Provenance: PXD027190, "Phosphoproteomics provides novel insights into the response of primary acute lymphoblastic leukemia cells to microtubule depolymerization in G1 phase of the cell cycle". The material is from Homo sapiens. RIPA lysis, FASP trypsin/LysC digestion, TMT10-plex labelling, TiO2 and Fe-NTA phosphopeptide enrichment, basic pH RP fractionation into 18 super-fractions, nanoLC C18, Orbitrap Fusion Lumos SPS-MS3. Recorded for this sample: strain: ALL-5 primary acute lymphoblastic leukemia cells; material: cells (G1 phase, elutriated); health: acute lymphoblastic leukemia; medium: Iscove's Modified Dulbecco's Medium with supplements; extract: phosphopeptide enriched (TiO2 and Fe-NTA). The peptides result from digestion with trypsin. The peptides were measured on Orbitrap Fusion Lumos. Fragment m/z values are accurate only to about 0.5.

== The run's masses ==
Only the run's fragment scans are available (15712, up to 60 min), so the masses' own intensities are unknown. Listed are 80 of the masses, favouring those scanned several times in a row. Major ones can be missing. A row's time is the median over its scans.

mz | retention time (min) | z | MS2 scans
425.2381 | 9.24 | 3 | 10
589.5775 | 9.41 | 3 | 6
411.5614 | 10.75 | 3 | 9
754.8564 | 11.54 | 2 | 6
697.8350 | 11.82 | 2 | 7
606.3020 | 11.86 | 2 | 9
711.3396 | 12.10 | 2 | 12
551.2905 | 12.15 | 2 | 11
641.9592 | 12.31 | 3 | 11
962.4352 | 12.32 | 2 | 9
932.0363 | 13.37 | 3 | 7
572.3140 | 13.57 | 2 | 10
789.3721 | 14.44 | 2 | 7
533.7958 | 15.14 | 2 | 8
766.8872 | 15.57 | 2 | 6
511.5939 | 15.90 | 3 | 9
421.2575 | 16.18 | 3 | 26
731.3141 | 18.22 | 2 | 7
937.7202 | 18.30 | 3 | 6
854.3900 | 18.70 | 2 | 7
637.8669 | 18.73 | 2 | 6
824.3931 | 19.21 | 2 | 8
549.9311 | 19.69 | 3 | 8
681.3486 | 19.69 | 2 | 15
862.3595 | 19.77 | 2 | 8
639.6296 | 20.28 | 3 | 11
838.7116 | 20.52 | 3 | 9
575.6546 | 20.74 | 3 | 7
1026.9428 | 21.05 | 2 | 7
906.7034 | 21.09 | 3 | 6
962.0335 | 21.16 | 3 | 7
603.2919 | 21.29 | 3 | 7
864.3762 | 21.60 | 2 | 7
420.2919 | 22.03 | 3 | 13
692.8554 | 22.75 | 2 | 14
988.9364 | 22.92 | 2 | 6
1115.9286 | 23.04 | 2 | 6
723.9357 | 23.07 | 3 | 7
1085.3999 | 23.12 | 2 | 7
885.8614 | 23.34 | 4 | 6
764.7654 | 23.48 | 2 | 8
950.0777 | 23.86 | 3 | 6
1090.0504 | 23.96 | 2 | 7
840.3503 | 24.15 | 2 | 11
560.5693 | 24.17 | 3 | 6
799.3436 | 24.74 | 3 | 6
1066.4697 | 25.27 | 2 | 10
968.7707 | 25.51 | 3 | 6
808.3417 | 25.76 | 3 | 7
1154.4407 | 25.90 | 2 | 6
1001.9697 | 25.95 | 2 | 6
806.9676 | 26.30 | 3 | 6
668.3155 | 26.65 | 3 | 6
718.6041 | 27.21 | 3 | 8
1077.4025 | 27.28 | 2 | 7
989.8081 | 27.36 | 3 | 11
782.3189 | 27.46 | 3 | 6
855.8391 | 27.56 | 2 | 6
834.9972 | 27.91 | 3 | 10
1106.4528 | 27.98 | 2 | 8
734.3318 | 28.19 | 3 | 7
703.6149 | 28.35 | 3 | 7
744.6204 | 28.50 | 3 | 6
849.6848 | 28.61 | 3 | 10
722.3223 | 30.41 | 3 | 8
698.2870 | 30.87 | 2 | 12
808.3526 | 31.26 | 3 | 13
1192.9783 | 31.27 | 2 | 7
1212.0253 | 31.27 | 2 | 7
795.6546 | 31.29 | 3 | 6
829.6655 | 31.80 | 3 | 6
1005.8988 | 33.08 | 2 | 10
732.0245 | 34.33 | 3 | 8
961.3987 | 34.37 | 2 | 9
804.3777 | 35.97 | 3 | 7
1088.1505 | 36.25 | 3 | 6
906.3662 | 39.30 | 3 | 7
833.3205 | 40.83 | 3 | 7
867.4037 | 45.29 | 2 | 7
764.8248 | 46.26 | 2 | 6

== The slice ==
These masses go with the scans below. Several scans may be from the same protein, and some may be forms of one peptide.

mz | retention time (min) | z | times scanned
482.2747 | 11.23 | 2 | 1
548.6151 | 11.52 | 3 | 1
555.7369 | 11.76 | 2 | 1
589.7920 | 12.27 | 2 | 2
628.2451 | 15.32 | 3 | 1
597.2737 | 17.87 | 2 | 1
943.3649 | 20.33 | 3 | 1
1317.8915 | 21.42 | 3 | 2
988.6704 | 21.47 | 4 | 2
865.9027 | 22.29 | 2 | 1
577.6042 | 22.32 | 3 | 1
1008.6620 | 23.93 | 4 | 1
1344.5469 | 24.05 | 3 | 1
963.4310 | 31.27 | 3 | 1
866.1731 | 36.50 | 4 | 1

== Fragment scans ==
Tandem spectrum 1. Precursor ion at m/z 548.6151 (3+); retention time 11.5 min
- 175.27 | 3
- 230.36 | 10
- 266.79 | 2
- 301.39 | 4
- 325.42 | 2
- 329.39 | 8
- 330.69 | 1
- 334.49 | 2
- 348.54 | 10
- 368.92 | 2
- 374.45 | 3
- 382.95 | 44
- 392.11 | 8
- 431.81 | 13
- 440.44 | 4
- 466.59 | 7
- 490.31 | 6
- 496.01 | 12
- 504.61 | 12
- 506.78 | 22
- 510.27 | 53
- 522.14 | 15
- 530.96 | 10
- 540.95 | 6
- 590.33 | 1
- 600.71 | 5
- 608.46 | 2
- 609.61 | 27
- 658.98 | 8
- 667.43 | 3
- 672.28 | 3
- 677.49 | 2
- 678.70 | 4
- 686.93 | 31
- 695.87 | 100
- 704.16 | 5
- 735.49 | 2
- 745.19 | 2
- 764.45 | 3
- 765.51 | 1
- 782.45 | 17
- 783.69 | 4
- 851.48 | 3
Identified fragments:
175.27	y1
695.87	y3
348.54	y3(2+)
782.45	y4
392.11	y4(2+)
329.39	b1
374.45	b4(2+)
431.81	b5(2+)
440.44	y5-H2O(2+)
540.95	y7-H3PO4(2+)
609.61	y8-H3PO4(2+)
382.95	b5-H3PO4(2+)
851.48	b6-H3PO4
301.39	a1
Sequence: [+229.1629]-VHS[+79.9663]NDSYK[+229.1629]R (60%); [+229.1629]-VHSNDS[+79.9663]YK[+229.1629]R (35%)
Positional isomers that this scan does not fully resolve.
Source protein: WD repeat-containing protein 89 (WDR89, Q96FK6)

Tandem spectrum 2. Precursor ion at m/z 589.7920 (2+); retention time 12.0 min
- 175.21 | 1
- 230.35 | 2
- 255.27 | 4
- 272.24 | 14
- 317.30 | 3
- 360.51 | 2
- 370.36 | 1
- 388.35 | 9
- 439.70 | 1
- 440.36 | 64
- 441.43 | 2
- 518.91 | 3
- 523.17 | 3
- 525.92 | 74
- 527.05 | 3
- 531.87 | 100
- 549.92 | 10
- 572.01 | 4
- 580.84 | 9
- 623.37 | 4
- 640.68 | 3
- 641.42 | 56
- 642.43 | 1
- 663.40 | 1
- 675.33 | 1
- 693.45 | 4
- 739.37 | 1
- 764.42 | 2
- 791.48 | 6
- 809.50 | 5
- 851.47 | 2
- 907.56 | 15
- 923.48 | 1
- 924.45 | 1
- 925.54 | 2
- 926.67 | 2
Identified fragments:
175.21	y1
272.24	y2
440.36	y4
791.48	y7
317.30	b1
388.35	b2
739.37	b5
907.56	b7
693.45	y7-H3PO4
764.42	y8-H3PO4
370.36	b2-H2O
641.42	b5-H3PO4
809.50	b7-H3PO4
580.84	precursor-H2O(2+)
441.43	y4 M+1
642.43	b5-H3PO4 M+1
Sequence: [+229.1629]-SAPSS[+79.9663]PAPR (70%); [+229.1629]-SAPS[+79.9663]SPAPR (25%)
Positional isomers that this scan does not fully resolve.
Source protein: DENN domain-containing protein 4B (DENND4B, O75064)

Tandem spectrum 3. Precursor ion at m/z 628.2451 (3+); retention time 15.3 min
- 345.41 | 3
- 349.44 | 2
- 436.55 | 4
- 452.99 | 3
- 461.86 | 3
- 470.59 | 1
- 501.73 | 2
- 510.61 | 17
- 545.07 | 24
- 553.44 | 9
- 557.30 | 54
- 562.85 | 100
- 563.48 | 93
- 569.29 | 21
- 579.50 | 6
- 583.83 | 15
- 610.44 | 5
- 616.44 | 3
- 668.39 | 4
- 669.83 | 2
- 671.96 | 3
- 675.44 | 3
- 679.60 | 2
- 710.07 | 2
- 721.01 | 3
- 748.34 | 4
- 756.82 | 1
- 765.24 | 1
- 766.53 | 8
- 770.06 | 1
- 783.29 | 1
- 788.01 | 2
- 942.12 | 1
Identified fragments:
436.55	y4
766.53	y6
345.41	b1
668.39	y6-H3PO4
721.01	y13-H3PO4(2+)
452.99	b7-H3PO4(2+)
675.44	b10-H3PO4(2+)
510.61	b8-H3PO4(2+) or y8-H2O(2+)
Sequence: [+229.1629]-DGYGGS[+79.9663]RDS[+79.9663]YSSSR (30%); [+229.1629]-DGYGGS[+79.9663]RDSYS[+79.9663]SSR (20%); [+229.1629]-DGYGGS[+79.9663]RDSYSS[+79.9663]SR (10%); [+229.1629]-DGYGGS[+79.9663]RDSYSSS[+79.9663]R (10%)
Positional isomers that this scan does not fully resolve.
Source protein: RNA-binding motif protein, X chromosome (RBMX, P38159) (or a close relative), if the peptide is right

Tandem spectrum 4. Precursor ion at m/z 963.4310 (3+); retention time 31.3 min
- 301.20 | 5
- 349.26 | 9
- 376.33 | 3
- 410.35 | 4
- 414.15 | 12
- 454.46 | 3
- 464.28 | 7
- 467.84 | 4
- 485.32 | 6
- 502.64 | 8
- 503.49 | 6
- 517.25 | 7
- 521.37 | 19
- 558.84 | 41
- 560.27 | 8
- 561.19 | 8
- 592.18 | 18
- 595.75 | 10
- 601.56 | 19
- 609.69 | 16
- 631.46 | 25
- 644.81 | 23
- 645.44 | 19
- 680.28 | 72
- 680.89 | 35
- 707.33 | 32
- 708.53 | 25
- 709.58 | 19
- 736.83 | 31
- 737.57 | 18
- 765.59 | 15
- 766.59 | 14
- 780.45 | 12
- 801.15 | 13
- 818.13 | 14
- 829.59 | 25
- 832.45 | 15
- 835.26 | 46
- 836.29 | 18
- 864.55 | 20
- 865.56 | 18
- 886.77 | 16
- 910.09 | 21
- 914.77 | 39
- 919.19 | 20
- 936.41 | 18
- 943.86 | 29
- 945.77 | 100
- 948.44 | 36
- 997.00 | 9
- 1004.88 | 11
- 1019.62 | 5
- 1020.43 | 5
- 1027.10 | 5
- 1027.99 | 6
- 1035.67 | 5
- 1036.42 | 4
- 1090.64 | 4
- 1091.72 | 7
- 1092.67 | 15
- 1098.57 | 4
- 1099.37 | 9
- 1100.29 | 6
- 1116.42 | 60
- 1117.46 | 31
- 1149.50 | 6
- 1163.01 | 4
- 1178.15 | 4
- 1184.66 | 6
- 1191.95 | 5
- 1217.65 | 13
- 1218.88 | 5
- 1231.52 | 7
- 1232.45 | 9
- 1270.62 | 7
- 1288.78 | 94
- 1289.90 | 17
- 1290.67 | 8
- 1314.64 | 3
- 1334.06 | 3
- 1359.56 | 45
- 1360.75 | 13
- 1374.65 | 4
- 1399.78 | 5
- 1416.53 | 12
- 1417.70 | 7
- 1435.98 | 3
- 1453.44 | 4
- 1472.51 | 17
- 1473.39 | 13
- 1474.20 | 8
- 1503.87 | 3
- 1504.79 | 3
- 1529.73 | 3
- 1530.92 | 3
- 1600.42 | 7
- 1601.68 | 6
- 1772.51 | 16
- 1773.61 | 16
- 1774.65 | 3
Identified fragments:
349.26	y3
464.28	y4
521.37	y5
592.18	y6
707.33	y7
835.26	y8
948.44	y9
1019.62	y10
1116.42	y11
558.84	y11(2+)
1231.52	y12
1416.53	y14
1529.73	y15
765.59	y15(2+)
517.25	b3
864.55	b6
1217.65	b9
1359.56	b11
680.28	b11(2+)
1472.51	b12
736.83	b12(2+)
829.59	b14(2+)
1091.72	b19(2+)
1184.66	b21(2+)
1098.57	y11-H2O
1374.65	b12-H3PO4
780.45	b14-H3PO4(2+)
644.81	y13(2+) or b10(2+)
801.15	y16(2+) or b13(2+)
886.77	b16-H3PO4(2+) or b15(2+)
1288.78	y13 or b10
836.29	y8 M+1
1117.46	y11 M+1
1360.75	b11 M+1
1417.70	y14 M+1
1473.39	b12 M+1
1530.92	y15 M+1
Sequence: [+229.1629]-GTEFAES[+79.9663]ADAALQGDPALQDAGDSSR (98%)
Source protein: Glycophorin-C (GYPC, P04921)

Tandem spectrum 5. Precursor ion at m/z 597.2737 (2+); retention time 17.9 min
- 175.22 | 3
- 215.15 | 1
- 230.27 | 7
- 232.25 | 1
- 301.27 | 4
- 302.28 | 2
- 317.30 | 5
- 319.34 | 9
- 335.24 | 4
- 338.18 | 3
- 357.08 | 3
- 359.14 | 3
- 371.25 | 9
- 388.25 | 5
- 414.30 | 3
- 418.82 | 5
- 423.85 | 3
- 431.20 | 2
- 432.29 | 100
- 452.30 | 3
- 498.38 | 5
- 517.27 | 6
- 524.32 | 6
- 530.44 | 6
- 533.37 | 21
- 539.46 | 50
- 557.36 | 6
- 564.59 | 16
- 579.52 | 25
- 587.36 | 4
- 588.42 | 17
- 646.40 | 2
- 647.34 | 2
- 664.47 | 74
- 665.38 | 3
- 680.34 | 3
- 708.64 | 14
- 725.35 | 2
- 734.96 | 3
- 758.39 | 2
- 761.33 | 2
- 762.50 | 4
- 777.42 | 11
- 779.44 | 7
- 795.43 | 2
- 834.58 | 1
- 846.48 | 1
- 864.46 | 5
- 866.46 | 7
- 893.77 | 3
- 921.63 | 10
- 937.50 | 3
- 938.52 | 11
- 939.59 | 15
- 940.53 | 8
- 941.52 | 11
Identified fragments:
175.22	y1
762.50	y6
317.30	b1
432.29	b2
795.43	b5
301.27	y3-H3PO4
388.25	y4-H3PO4
664.47	y6-H3PO4
779.44	y7-H3PO4
414.30	b2-H2O
777.42	b5-H2O
864.46	b6-H3PO4
921.63	b7-H3PO4
517.27	a3
680.34	a4
588.42	precursor-H2O(2+)
665.38	y6-H3PO4 M+1
Sequence: [+229.1629]-SDLYSS[+79.9663]GR (50%); [+229.1629]-SDLYS[+79.9663]SGR (45%)
Positional isomers that this scan does not fully resolve.
Source protein: RNA-binding motif protein, X chromosome (RBMX, P38159)

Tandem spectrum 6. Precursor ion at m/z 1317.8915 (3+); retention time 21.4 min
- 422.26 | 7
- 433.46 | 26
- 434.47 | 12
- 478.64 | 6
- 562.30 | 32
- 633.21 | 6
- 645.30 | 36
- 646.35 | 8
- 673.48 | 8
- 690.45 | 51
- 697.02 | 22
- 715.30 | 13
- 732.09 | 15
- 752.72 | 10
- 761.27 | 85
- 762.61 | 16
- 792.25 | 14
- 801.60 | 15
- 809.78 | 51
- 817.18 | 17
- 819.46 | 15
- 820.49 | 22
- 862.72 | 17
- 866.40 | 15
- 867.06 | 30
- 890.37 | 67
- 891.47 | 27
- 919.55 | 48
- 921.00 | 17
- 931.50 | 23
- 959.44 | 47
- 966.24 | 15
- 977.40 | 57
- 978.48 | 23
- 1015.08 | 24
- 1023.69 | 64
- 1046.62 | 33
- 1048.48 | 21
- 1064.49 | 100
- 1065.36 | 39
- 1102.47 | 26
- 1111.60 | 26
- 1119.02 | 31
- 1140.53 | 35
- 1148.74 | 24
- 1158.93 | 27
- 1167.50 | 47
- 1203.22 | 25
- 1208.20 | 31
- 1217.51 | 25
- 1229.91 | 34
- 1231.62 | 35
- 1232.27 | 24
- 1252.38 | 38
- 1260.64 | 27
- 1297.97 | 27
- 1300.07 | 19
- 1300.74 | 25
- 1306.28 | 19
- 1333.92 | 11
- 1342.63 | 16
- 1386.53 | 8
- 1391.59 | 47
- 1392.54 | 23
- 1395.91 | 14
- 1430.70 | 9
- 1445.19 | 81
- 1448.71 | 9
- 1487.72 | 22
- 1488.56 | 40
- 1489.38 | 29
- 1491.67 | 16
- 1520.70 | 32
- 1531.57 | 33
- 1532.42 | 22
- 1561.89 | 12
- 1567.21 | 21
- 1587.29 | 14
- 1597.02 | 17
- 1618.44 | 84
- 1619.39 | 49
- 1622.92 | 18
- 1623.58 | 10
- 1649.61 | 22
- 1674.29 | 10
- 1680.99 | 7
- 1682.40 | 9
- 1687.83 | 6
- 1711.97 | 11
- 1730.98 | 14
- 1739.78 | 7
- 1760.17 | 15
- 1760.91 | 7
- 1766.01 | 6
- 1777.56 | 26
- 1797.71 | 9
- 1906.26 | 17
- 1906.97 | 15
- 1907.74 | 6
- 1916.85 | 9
Identified fragments:
562.30	y3
690.45	y4
919.55	y7
1048.48	y8
809.78	y13(2+)
866.40	y14(2+)
1023.69	y17(2+)
1488.56	y25(2+)
1531.57	y26(2+)
1567.21	y27(2+)
1711.97	y30(2+)
1797.71	y33(2+)
645.30	b5
819.46	b7
890.37	b8
977.40	b9
1064.49	b10
1391.59	b13
1649.61	b15
1046.62	b19(2+)
1167.50	b21(2+)
1231.62	b23(2+)
673.48	y4-NH3
1561.89	y28-H3PO4(2+)
1587.29	b29-H2O(2+)
1739.78	b33-H3PO4(2+)
959.44	b9-H2O or y16(2+)
1395.91	y23(2+) or y24-H3PO4(2+)
1520.70	b14 or y13-H3PO4
646.35	b5 M+1
891.47	b8 M+1
978.48	b9 M+1
1065.36	b10 M+1
1392.54	b13 M+1
Sequence: [+229.1629]-EGGGDSSASSPTEEEQEQGEIGAC[+57.0215]S[+79.9663]DEGTAQEGK[+229.1629] (99%)
Source protein: MARCKS-related protein (MARCKSL1, P49006)

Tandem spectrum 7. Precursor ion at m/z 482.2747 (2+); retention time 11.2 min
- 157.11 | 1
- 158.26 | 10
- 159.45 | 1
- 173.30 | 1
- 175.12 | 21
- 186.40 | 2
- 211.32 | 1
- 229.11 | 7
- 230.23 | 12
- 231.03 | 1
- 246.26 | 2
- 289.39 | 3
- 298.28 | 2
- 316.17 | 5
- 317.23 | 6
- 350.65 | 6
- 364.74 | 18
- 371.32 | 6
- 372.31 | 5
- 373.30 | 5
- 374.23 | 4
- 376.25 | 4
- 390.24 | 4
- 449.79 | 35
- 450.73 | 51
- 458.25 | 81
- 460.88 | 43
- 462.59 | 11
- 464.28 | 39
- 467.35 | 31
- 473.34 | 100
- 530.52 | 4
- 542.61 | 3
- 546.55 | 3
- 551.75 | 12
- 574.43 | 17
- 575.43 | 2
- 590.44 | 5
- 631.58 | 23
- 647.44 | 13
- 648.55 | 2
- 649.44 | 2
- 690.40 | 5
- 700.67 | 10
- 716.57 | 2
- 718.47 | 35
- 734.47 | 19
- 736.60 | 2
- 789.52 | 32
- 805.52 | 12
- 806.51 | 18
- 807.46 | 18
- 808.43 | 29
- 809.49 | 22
Identified fragments:
175.12	y1
246.26	y2
390.24	y4
590.44	y6
647.44	y7
317.23	b1
574.43	b4
631.58	b5
718.47	b6
789.52	b7
158.26	y1-NH3
229.11	y2-NH3
289.39	a1
473.34	precursor-H2O(2+)
575.43	b4 M+1
648.55	y7 M+1
Sequence: [+229.1629]-SGSLGSAR (99%)
Source protein: DENN domain-containing protein 4B (DENND4B, O75064)

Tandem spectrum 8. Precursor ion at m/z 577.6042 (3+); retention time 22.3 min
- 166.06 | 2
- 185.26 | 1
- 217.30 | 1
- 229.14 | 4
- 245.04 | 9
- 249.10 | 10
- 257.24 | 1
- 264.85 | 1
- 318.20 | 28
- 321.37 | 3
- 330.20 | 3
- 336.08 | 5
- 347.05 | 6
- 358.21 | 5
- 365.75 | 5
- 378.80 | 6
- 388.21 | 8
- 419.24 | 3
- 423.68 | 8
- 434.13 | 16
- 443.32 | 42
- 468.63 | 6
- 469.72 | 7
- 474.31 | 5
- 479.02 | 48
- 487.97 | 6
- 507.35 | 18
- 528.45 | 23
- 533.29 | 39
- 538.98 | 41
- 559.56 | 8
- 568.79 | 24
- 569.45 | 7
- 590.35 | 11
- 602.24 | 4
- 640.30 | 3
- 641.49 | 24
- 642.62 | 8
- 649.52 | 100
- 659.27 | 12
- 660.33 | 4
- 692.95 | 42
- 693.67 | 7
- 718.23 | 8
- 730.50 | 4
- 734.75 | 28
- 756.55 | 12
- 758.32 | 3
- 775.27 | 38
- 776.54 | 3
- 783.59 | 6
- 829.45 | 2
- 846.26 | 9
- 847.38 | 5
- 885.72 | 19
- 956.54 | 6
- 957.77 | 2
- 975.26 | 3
Identified fragments:
166.06	y1
347.05	y2
434.13	y3
590.35	y4
718.23	y5
775.27	y6
388.21	y6(2+)
846.26	y7
423.68	y7(2+)
602.24	y10(2+)
528.45	b3
641.49	b4
756.55	b5
885.72	b6
443.32	b6(2+)
956.54	b7
479.02	b7(2+)
507.35	b8(2+)
649.52	b10(2+)
692.95	b11(2+)
783.59	b12(2+)
249.10	y2-H3PO4
336.08	y3-H3PO4
758.32	y6-NH3
734.75	b12-H3PO4(2+)
642.62	b4 M+1
847.38	y7 M+1
Sequence: [+229.1629]-NLALDEAGQRST[+79.9663]M[+15.9949] (70%); [+229.1629]-NLALDEAGQRS[+79.9663]TM[+15.9949] (25%)
Positional isomers that this scan does not fully resolve.
Source protein: Plasma membrane ascorbate-dependent reductase CYBRD1 (CYBRD1, Q53TN4)

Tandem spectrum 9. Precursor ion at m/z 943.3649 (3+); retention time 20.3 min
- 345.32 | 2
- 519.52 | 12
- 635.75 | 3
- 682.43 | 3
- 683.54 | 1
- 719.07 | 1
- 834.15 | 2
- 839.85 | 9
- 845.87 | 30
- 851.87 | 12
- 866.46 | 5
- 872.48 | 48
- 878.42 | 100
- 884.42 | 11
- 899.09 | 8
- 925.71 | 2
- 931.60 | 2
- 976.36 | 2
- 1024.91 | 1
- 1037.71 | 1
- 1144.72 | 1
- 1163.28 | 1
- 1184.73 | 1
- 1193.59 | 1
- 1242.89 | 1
Identified fragments:
884.42	y8
345.32	b1
519.52	b8(2+)
635.75	b10-H3PO4(2+)
845.87	b13-H3PO4(2+)
834.15	b20-H3PO4(3+)
Sequence: [+229.1629]-DGYGGSRDS[+79.9663]YS[+79.9663]SS[+79.9663]RSDLYSSGR (15%); [+229.1629]-DGYGGSRDS[+79.9663]YS[+79.9663]S[+79.9663]SRSDLYSSGR (15%); [+229.1629]-DGYGGSRDS[+79.9663]YSS[+79.9663]S[+79.9663]RSDLYSSGR (15%); [+229.1629]-DGYGGSRDSYS[+79.9663]S[+79.9663]S[+79.9663]RSDLYSSGR (10%)
Positional isomers that this scan does not fully resolve.
Source protein: RNA-binding motif protein, X chromosome (RBMX, P38159), if the peptide is right

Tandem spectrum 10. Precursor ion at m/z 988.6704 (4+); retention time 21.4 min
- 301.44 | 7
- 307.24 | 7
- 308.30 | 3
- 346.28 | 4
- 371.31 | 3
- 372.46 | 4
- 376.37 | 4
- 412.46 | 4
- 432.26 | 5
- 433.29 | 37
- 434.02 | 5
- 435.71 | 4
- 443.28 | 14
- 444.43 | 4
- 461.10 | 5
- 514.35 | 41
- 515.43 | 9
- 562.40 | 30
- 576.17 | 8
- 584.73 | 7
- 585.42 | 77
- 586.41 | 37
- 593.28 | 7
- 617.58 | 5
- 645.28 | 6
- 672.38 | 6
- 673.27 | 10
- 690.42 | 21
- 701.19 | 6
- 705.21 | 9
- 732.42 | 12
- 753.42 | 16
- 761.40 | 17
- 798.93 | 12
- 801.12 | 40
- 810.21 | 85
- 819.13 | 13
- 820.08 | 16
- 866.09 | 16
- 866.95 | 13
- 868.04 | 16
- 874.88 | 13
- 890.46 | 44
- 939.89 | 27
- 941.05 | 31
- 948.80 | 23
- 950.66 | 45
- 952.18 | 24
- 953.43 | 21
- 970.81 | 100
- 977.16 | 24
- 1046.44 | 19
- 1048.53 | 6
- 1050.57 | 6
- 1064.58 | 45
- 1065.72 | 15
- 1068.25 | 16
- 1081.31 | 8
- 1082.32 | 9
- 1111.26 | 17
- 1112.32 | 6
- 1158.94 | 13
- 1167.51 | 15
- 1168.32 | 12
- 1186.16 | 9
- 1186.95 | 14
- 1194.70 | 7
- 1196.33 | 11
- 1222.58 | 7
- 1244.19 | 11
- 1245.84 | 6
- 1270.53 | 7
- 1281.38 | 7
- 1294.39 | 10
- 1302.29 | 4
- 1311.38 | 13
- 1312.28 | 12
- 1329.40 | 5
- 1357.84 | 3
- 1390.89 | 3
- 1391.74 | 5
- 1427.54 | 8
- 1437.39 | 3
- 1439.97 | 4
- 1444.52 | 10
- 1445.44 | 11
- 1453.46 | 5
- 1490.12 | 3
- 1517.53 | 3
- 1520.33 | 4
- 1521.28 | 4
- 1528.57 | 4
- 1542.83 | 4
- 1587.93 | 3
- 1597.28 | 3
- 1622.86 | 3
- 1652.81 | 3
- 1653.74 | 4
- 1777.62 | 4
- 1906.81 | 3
Same neutral mass as scan 6, in a different charge state and at about the same time. Shared peaks include that scan's b5, b8, b10, b13, y3, y4, y8 and y13(2+).
Identified fragments:
376.37	y1
433.29	y2
562.40	y3
690.42	y4
761.40	y5
1048.53	y8
810.21	y13(2+)
1444.52	y24(2+)
645.28	b5
890.46	b8
1064.58	b10
1391.74	b13
1906.81	b17
1111.26	b20(2+)
1196.33	b22(2+)
1311.38	b24(2+)
672.38	y4-H2O
1186.95	b22-H2O(2+)
1222.58	b23-H2O(2+)
732.42	b6 or y12-H3PO4(2+)
1046.44	b10-H2O or b19(2+)
1167.51	b21(2+) or y20-H3PO4(2+)
1065.72	b10 M+1
Sequence: [+229.1629]-EGGGDSSASSPTEEEQEQGEIGAC[+57.0215]S[+79.9663]DEGTAQEGK[+229.1629] (90%); [+229.1629]-EGGGDSSASSPTEEEQEQGEIGAC[+57.0215]SDEGT[+79.9663]AQEGK[+229.1629] (5%)
Positional isomers that this scan does not fully resolve.
Source protein: MARCKS-related protein (MARCKSL1, P49006)

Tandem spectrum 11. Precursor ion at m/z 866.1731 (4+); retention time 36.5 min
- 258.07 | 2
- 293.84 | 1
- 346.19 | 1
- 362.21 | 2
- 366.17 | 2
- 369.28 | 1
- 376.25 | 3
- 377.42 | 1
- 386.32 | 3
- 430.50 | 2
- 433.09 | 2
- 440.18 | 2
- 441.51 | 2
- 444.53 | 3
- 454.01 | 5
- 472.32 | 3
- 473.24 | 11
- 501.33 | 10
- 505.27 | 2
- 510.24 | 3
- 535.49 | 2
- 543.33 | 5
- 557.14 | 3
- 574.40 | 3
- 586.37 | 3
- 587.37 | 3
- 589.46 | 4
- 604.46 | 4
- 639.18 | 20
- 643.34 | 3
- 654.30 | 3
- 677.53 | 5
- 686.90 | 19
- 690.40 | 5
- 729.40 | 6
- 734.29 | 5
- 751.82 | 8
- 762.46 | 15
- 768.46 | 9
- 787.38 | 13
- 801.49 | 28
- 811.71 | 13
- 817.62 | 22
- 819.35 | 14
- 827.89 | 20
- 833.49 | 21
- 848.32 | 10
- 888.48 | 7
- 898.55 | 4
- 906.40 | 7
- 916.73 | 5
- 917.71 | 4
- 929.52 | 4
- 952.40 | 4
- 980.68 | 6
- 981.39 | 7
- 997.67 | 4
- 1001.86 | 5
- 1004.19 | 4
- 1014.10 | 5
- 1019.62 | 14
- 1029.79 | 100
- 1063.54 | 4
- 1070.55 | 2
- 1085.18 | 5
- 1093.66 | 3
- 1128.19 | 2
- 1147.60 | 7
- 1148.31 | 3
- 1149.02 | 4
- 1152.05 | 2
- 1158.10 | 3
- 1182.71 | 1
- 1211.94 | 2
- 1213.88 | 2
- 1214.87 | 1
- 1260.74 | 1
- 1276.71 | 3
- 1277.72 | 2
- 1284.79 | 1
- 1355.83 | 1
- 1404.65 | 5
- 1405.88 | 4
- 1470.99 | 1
Identified fragments:
440.18	y4
762.46	y14(2+)
952.40	y18(2+)
1029.79	y20(2+)
686.90	y20(3+)
1093.66	y21(2+)
1158.10	y22(2+)
543.33	b3
690.40	b4
819.35	b5
906.40	b6
1019.62	b7
1147.60	b8
1276.71	b9
1404.65	b10
1149.02	y22-H2O(2+)
801.49	b5-H2O
888.48	b6-H2O
811.71	y15(2+) or y16-H3PO4(2+)
1277.72	b9 M+1
Sequence: [+229.1629]-AELFESLQEQPGALPVPGPS[+79.9663]RSAPSS[+79.9663]PAPR (60%); [+229.1629]-AELFESLQEQPGALPVPGPS[+79.9663]RSAPS[+79.9663]SPAPR (10%); [+229.1629]-AELFESLQEQPGALPVPGPSRSAPS[+79.9663]S[+79.9663]PAPR (10%); [+229.1629]-AELFESLQEQPGALPVPGPSRS[+79.9663]APSS[+79.9663]PAPR (5%)
Positional isomers that this scan does not fully resolve.
Source protein: DENN domain-containing protein 4B (DENND4B, O75064)

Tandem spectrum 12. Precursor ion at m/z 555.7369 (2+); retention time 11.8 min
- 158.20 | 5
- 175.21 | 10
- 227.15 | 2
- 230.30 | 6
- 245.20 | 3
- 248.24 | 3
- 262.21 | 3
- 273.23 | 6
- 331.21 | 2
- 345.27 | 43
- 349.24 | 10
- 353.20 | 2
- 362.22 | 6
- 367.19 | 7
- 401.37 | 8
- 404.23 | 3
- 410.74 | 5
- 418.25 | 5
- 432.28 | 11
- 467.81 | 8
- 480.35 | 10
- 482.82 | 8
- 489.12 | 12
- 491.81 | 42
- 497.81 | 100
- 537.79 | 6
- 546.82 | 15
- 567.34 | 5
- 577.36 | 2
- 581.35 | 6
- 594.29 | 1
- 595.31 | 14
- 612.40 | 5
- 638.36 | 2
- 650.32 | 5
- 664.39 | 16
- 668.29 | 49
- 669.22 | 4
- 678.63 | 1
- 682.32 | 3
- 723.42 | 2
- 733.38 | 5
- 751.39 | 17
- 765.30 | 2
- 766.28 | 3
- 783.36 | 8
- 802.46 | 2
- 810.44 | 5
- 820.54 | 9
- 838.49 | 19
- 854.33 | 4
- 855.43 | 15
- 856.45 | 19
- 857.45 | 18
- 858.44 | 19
Identified fragments:
175.21	y1
262.21	y2
766.28	y6
345.27	b1
432.28	b2
595.31	b3
682.32	b4
158.20	y1-NH3
245.20	y2-NH3
331.21	y3-H3PO4
418.25	y4-H3PO4
581.35	y5-H3PO4
668.29	y6-H3PO4
577.36	b3-H2O
664.39	b4-H2O
751.39	b5-H3PO4
838.49	b6-H3PO4
404.23	a2
567.34	a3
546.82	precursor-H2O(2+)
669.22	y6-H3PO4 M+1
Sequence: [+229.1629]-DSYSS[+79.9663]SR (65%); [+229.1629]-DSYS[+79.9663]SSR (30%)
Positional isomers that this scan does not fully resolve.
Source protein: RNA-binding motif protein, X chromosome (RBMX, P38159) (or a close relative)

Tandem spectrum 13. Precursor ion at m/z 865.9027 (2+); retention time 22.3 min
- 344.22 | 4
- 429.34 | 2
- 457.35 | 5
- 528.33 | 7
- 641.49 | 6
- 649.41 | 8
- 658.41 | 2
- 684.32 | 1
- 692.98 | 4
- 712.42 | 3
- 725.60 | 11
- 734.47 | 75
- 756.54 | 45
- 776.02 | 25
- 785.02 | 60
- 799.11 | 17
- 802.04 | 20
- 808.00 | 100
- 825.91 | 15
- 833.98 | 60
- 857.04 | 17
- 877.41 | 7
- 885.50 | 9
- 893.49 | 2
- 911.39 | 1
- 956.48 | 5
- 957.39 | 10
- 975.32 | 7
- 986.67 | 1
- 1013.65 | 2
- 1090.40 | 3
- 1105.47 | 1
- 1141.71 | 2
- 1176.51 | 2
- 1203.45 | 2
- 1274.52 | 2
Identified fragments:
975.32	y8
1090.40	y9
1203.45	y10
1274.52	y11
344.22	b1
457.35	b2
528.33	b3
641.49	b4
756.54	b5
885.50	b6
956.48	b7
1013.65	b8
1141.71	b9
649.41	b10(2+)
877.41	y8-H3PO4
957.39	y8-H2O
1105.47	y10-H3PO4
1176.51	y11-H3PO4
734.47	b12-H3PO4(2+)
429.34	a2
857.04	precursor-H2O(2+)
Sequence: [+229.1629]-NLALDEAGQRS[+79.9663]TM[+15.9949] (70%); [+229.1629]-NLALDEAGQRST[+79.9663]M[+15.9949] (30%)
Positional isomers that this scan does not fully resolve.
Source protein: Plasma membrane ascorbate-dependent reductase CYBRD1 (CYBRD1, Q53TN4)

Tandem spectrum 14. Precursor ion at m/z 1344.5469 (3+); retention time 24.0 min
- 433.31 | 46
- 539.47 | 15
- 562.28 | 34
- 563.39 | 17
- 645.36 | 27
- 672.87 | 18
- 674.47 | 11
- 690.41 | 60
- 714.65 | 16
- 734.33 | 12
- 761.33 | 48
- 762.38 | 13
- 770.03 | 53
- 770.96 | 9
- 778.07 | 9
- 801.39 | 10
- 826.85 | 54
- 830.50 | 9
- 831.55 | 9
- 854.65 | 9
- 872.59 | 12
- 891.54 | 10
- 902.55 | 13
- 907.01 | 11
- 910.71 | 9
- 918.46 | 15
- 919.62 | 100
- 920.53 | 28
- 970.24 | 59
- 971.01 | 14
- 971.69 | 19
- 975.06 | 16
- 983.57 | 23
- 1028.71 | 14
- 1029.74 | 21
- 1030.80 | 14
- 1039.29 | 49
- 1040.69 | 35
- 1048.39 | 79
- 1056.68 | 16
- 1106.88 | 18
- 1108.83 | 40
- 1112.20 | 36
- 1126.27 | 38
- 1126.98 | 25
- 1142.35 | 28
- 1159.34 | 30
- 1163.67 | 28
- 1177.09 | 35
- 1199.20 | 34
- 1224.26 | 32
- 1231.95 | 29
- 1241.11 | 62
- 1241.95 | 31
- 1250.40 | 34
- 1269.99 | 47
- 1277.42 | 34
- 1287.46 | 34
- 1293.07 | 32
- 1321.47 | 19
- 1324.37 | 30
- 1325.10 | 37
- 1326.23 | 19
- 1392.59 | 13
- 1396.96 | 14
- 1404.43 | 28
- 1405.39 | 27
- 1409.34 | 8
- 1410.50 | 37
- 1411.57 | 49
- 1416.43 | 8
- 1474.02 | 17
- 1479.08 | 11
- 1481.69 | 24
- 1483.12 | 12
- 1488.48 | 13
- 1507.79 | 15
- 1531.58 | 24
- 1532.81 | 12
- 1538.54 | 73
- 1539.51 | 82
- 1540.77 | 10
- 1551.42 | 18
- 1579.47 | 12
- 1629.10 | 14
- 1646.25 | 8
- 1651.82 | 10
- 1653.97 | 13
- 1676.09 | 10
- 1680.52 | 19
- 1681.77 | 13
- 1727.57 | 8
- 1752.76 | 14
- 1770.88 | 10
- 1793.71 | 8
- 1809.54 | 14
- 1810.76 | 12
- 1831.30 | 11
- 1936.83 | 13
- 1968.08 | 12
Identified fragments:
433.31	y2
562.28	y3
690.41	y4
761.33	y5
1048.39	y8
1163.67	y9
1250.40	y10
1410.50	y11
1481.69	y12
1538.54	y13
770.03	y13(2+)
1651.82	y14
983.57	y17(2+)
1112.20	y19(2+)
1241.11	y21(2+)
1488.48	y25(2+)
1531.58	y26(2+)
645.36	b5
970.24	b8
1224.26	b10
1321.47	b11
1551.42	b13
1680.52	b14
1809.54	b15
1392.59	y11-H2O
801.39	b7-H3PO4
1324.37	b12-H3PO4
919.62	y7 or y16(2+)
1126.27	b19(2+) or b10-H3PO4
1404.43	b12-H2O or y24(2+)
563.39	y3 M+1
762.38	y5 M+1
1539.51	y13 M+1
Sequence: [+229.1629]-EGGGDS[+79.9663]SASS[+79.9663]PTEEEQEQGEIGAC[+57.0215]SDEGTAQEGK[+229.1629] (30%); [+229.1629]-EGGGDSS[+79.9663]ASS[+79.9663]PTEEEQEQGEIGAC[+57.0215]SDEGTAQEGK[+229.1629] (25%); [+229.1629]-EGGGDSSAS[+79.9663]S[+79.9663]PTEEEQEQGEIGAC[+57.0215]SDEGTAQEGK[+229.1629] (25%); [+229.1629]-EGGGDS[+79.9663]SAS[+79.9663]SPTEEEQEQGEIGAC[+57.0215]SDEGTAQEGK[+229.1629] (5%)
Positional isomers that this scan does not fully resolve.
Source protein: MARCKS-related protein (MARCKSL1, P49006)

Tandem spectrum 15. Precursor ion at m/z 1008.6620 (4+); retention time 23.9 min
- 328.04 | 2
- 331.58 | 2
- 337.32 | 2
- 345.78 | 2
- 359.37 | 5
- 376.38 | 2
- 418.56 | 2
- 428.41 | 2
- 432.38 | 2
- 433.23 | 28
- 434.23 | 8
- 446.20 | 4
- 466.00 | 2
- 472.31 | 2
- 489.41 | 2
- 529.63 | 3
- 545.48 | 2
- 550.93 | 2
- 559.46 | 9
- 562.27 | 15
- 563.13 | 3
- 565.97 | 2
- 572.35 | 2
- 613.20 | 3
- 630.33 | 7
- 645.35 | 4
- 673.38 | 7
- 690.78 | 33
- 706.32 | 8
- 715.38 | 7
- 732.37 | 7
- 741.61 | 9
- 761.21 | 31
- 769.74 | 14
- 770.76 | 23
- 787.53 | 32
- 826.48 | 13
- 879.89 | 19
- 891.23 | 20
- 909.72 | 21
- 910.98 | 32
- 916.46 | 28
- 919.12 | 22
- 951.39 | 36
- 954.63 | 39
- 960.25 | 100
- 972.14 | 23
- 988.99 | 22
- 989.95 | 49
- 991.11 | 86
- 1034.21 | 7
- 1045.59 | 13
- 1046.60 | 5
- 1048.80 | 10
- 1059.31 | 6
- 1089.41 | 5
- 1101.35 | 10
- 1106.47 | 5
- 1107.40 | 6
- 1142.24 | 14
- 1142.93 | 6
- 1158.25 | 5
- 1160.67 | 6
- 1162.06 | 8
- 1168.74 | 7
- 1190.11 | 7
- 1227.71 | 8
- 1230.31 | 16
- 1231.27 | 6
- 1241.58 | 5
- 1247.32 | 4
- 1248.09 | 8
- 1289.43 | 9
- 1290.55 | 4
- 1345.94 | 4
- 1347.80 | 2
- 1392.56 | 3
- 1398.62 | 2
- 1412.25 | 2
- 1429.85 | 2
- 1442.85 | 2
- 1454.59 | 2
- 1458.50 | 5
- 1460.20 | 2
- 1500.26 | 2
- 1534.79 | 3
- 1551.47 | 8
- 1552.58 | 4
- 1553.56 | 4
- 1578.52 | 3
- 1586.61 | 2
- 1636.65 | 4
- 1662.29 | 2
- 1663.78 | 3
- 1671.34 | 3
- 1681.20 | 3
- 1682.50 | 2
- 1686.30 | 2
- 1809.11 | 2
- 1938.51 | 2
Identified fragments:
376.38	y1
433.23	y2
562.27	y3
345.78	y4(2+)
761.21	y5
741.61	y12(2+)
769.74	y13(2+)
826.48	y14(2+)
891.23	y15(2+)
645.35	b5
732.37	b6
1551.47	b13
1247.32	b21(2+)
673.38	y4-NH3
1392.56	y11-H2O
1048.80	b18-H3PO4(2+)
1142.24	b20-H3PO4(2+)
434.23	y2 M+1
563.13	y3 M+1
1552.58	b13 M+1
Sequence: [+229.1629]-EGGGDSSASS[+79.9663]PT[+79.9663]EEEQEQGEIGAC[+57.0215]SDEGTAQEGK[+229.1629] (25%); [+229.1629]-EGGGDSS[+79.9663]ASS[+79.9663]PTEEEQEQGEIGAC[+57.0215]SDEGTAQEGK[+229.1629] (25%); [+229.1629]-EGGGDSSAS[+79.9663]S[+79.9663]PTEEEQEQGEIGAC[+57.0215]SDEGTAQEGK[+229.1629] (15%); [+229.1629]-EGGGDSS[+79.9663]ASSPT[+79.9663]EEEQEQGEIGAC[+57.0215]SDEGTAQEGK[+229.1629] (10%)
Positional isomers that this scan does not fully resolve.
Source protein: MARCKS-related protein (MARCKSL1, P49006), if the peptide is right

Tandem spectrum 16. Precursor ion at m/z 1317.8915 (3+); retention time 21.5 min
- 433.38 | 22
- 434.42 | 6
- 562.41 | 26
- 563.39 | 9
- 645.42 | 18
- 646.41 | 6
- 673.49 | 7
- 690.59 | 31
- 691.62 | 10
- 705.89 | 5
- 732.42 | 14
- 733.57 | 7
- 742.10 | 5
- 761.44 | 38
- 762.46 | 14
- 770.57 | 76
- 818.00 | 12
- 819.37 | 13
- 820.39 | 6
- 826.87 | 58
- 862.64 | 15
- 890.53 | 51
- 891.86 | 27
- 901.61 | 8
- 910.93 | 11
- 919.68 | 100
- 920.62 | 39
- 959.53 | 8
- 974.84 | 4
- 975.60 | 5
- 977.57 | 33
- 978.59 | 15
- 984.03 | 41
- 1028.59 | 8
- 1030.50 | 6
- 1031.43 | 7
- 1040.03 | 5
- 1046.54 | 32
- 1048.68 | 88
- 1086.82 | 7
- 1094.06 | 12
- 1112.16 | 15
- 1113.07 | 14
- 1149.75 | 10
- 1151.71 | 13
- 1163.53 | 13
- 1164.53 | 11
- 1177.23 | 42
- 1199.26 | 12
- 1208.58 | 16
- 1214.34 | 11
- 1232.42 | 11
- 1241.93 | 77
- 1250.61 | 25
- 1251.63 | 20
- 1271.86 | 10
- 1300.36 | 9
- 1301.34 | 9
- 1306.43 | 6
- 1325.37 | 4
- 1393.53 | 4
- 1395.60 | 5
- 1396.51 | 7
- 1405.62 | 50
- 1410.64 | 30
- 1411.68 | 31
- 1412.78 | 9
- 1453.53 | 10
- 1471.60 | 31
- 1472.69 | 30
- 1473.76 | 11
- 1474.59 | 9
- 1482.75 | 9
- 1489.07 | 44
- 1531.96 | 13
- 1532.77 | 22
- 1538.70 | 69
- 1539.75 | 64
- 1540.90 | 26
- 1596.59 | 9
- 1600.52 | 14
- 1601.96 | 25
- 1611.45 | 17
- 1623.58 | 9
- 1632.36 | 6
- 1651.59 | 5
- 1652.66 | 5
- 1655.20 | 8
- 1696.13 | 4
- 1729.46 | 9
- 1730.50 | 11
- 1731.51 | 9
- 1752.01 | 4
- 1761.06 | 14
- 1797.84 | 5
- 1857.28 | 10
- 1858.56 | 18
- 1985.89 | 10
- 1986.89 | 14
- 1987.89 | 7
The same precursor as scan 6 and at about the same time. A modification may sit on another residue here, which would move the fragments between the two sites. Shared peaks include scan 6's b7, b8, b9, y3, y4, y7, y8 and y26(2+).
Identified fragments:
433.38	y2
562.41	y3
690.59	y4
761.44	y5
862.64	y6
919.68	y7
1048.68	y8
1163.53	y9
1250.61	y10
1410.64	y11
705.89	y11(2+)
1538.70	y13
826.87	y14(2+)
1112.16	y19(2+)
1531.96	y26(2+)
645.42	b5
732.42	b6
819.37	b7
890.53	b8
977.57	b9
1471.60	b13
1086.82	b19(2+)
1271.86	b23(2+)
1596.59	b29(2+)
1696.13	b31(2+)
673.49	y4-NH3
901.61	y7-H2O
1030.50	y8-H2O
1482.75	y26-H3PO4(2+)
1601.96	y28-H2O(2+)
959.53	b9-H2O
1046.54	b10-H3PO4
1453.53	b13-H2O
434.42	y2 M+1
563.39	y3 M+1
646.41	b5 M+1
691.62	y4 M+1
733.57	b6 M+1
762.46	y5 M+1
820.39	b7 M+1
920.62	y7 M+1
978.59	b9 M+1
1164.53	y9 M+1
1251.63	y10 M+1
1411.68	y11 M+1
1472.69	b13 M+1
1539.75	y13 M+1
Sequence: [+229.1629]-EGGGDSSASS[+79.9663]PTEEEQEQGEIGAC[+57.0215]SDEGTAQEGK[+229.1629] (85%); [+229.1629]-EGGGDSSASSPT[+79.9663]EEEQEQGEIGAC[+57.0215]SDEGTAQEGK[+229.1629] (5%)
Positional isomers that this scan does not fully resolve.
Source protein: MARCKS-related protein (MARCKSL1, P49006)

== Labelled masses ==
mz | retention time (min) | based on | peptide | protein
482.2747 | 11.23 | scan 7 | [+229.1629]-SGSLGSAR | DENND4B
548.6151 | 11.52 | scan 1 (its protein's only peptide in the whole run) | [+229.1629]-VHS[+79.9663]NDSYK[+229.1629]R (site uncertain) | WDR89 (rests on one peptide)
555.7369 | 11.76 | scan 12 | [+229.1629]-DSYSS[+79.9663]SR (site uncertain) | RBMX (or a close relative)
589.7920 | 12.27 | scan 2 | [+229.1629]-SAPSS[+79.9663]PAPR (site uncertain) | DENND4B
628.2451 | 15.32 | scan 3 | [+229.1629]-DGYGGS[+79.9663]RDS[+79.9663]YSSSR (only a guess) | RBMX (or a close relative), if the peptide is right
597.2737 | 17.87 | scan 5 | [+229.1629]-SDLYSS[+79.9663]GR (site uncertain) | RBMX
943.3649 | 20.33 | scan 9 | [+229.1629]-DGYGGSRDS[+79.9663]YS[+79.9663]SS[+79.9663]RSDLYSSGR (only a guess) | RBMX, if the peptide is right
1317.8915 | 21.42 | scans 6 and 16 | [+229.1629]-EGGGDSSASSPTEEEQEQGEIGAC[+57.0215]S[+79.9663]DEGTAQEGK[+229.1629] | MARCKSL1
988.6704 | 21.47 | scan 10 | [+229.1629]-EGGGDSSASSPTEEEQEQGEIGAC[+57.0215]S[+79.9663]DEGTAQEGK[+229.1629] (site uncertain) | MARCKSL1
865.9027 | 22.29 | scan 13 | [+229.1629]-NLALDEAGQRS[+79.9663]TM[+15.9949] (site uncertain) | CYBRD1
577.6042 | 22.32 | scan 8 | [+229.1629]-NLALDEAGQRST[+79.9663]M[+15.9949] (site uncertain) | CYBRD1
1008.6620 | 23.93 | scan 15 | [+229.1629]-EGGGDSSASS[+79.9663]PT[+79.9663]EEEQEQGEIGAC[+57.0215]SDEGTAQEGK[+229.1629] (only a guess) | MARCKSL1, if the peptide is right
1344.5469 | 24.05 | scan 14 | [+229.1629]-EGGGDS[+79.9663]SASS[+79.9663]PTEEEQEQGEIGAC[+57.0215]SDEGTAQEGK[+229.1629] (site uncertain) | MARCKSL1
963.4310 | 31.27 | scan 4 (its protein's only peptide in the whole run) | [+229.1629]-GTEFAES[+79.9663]ADAALQGDPALQDAGDSSR | GYPC (rests on one peptide)
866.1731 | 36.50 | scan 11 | [+229.1629]-AELFESLQEQPGALPVPGPS[+79.9663]RSAPSS[+79.9663]PAPR (site uncertain) | DENND4B

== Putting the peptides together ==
- Scans 2, 7 and 11: 3 peptides of DENN domain-containing protein 4B (DENND4B, O75064). These scans cover residues 711-740 and 961-968 of its 1496 residues.
- Scans 5 and 12: 2 peptides of RNA-binding motif protein, X chromosome (RBMX, P38159). These scans cover residues 325-339 of its 391 residues. 1 of the peptides could also come from a close relative. Scans 3 and 9 may belong here too.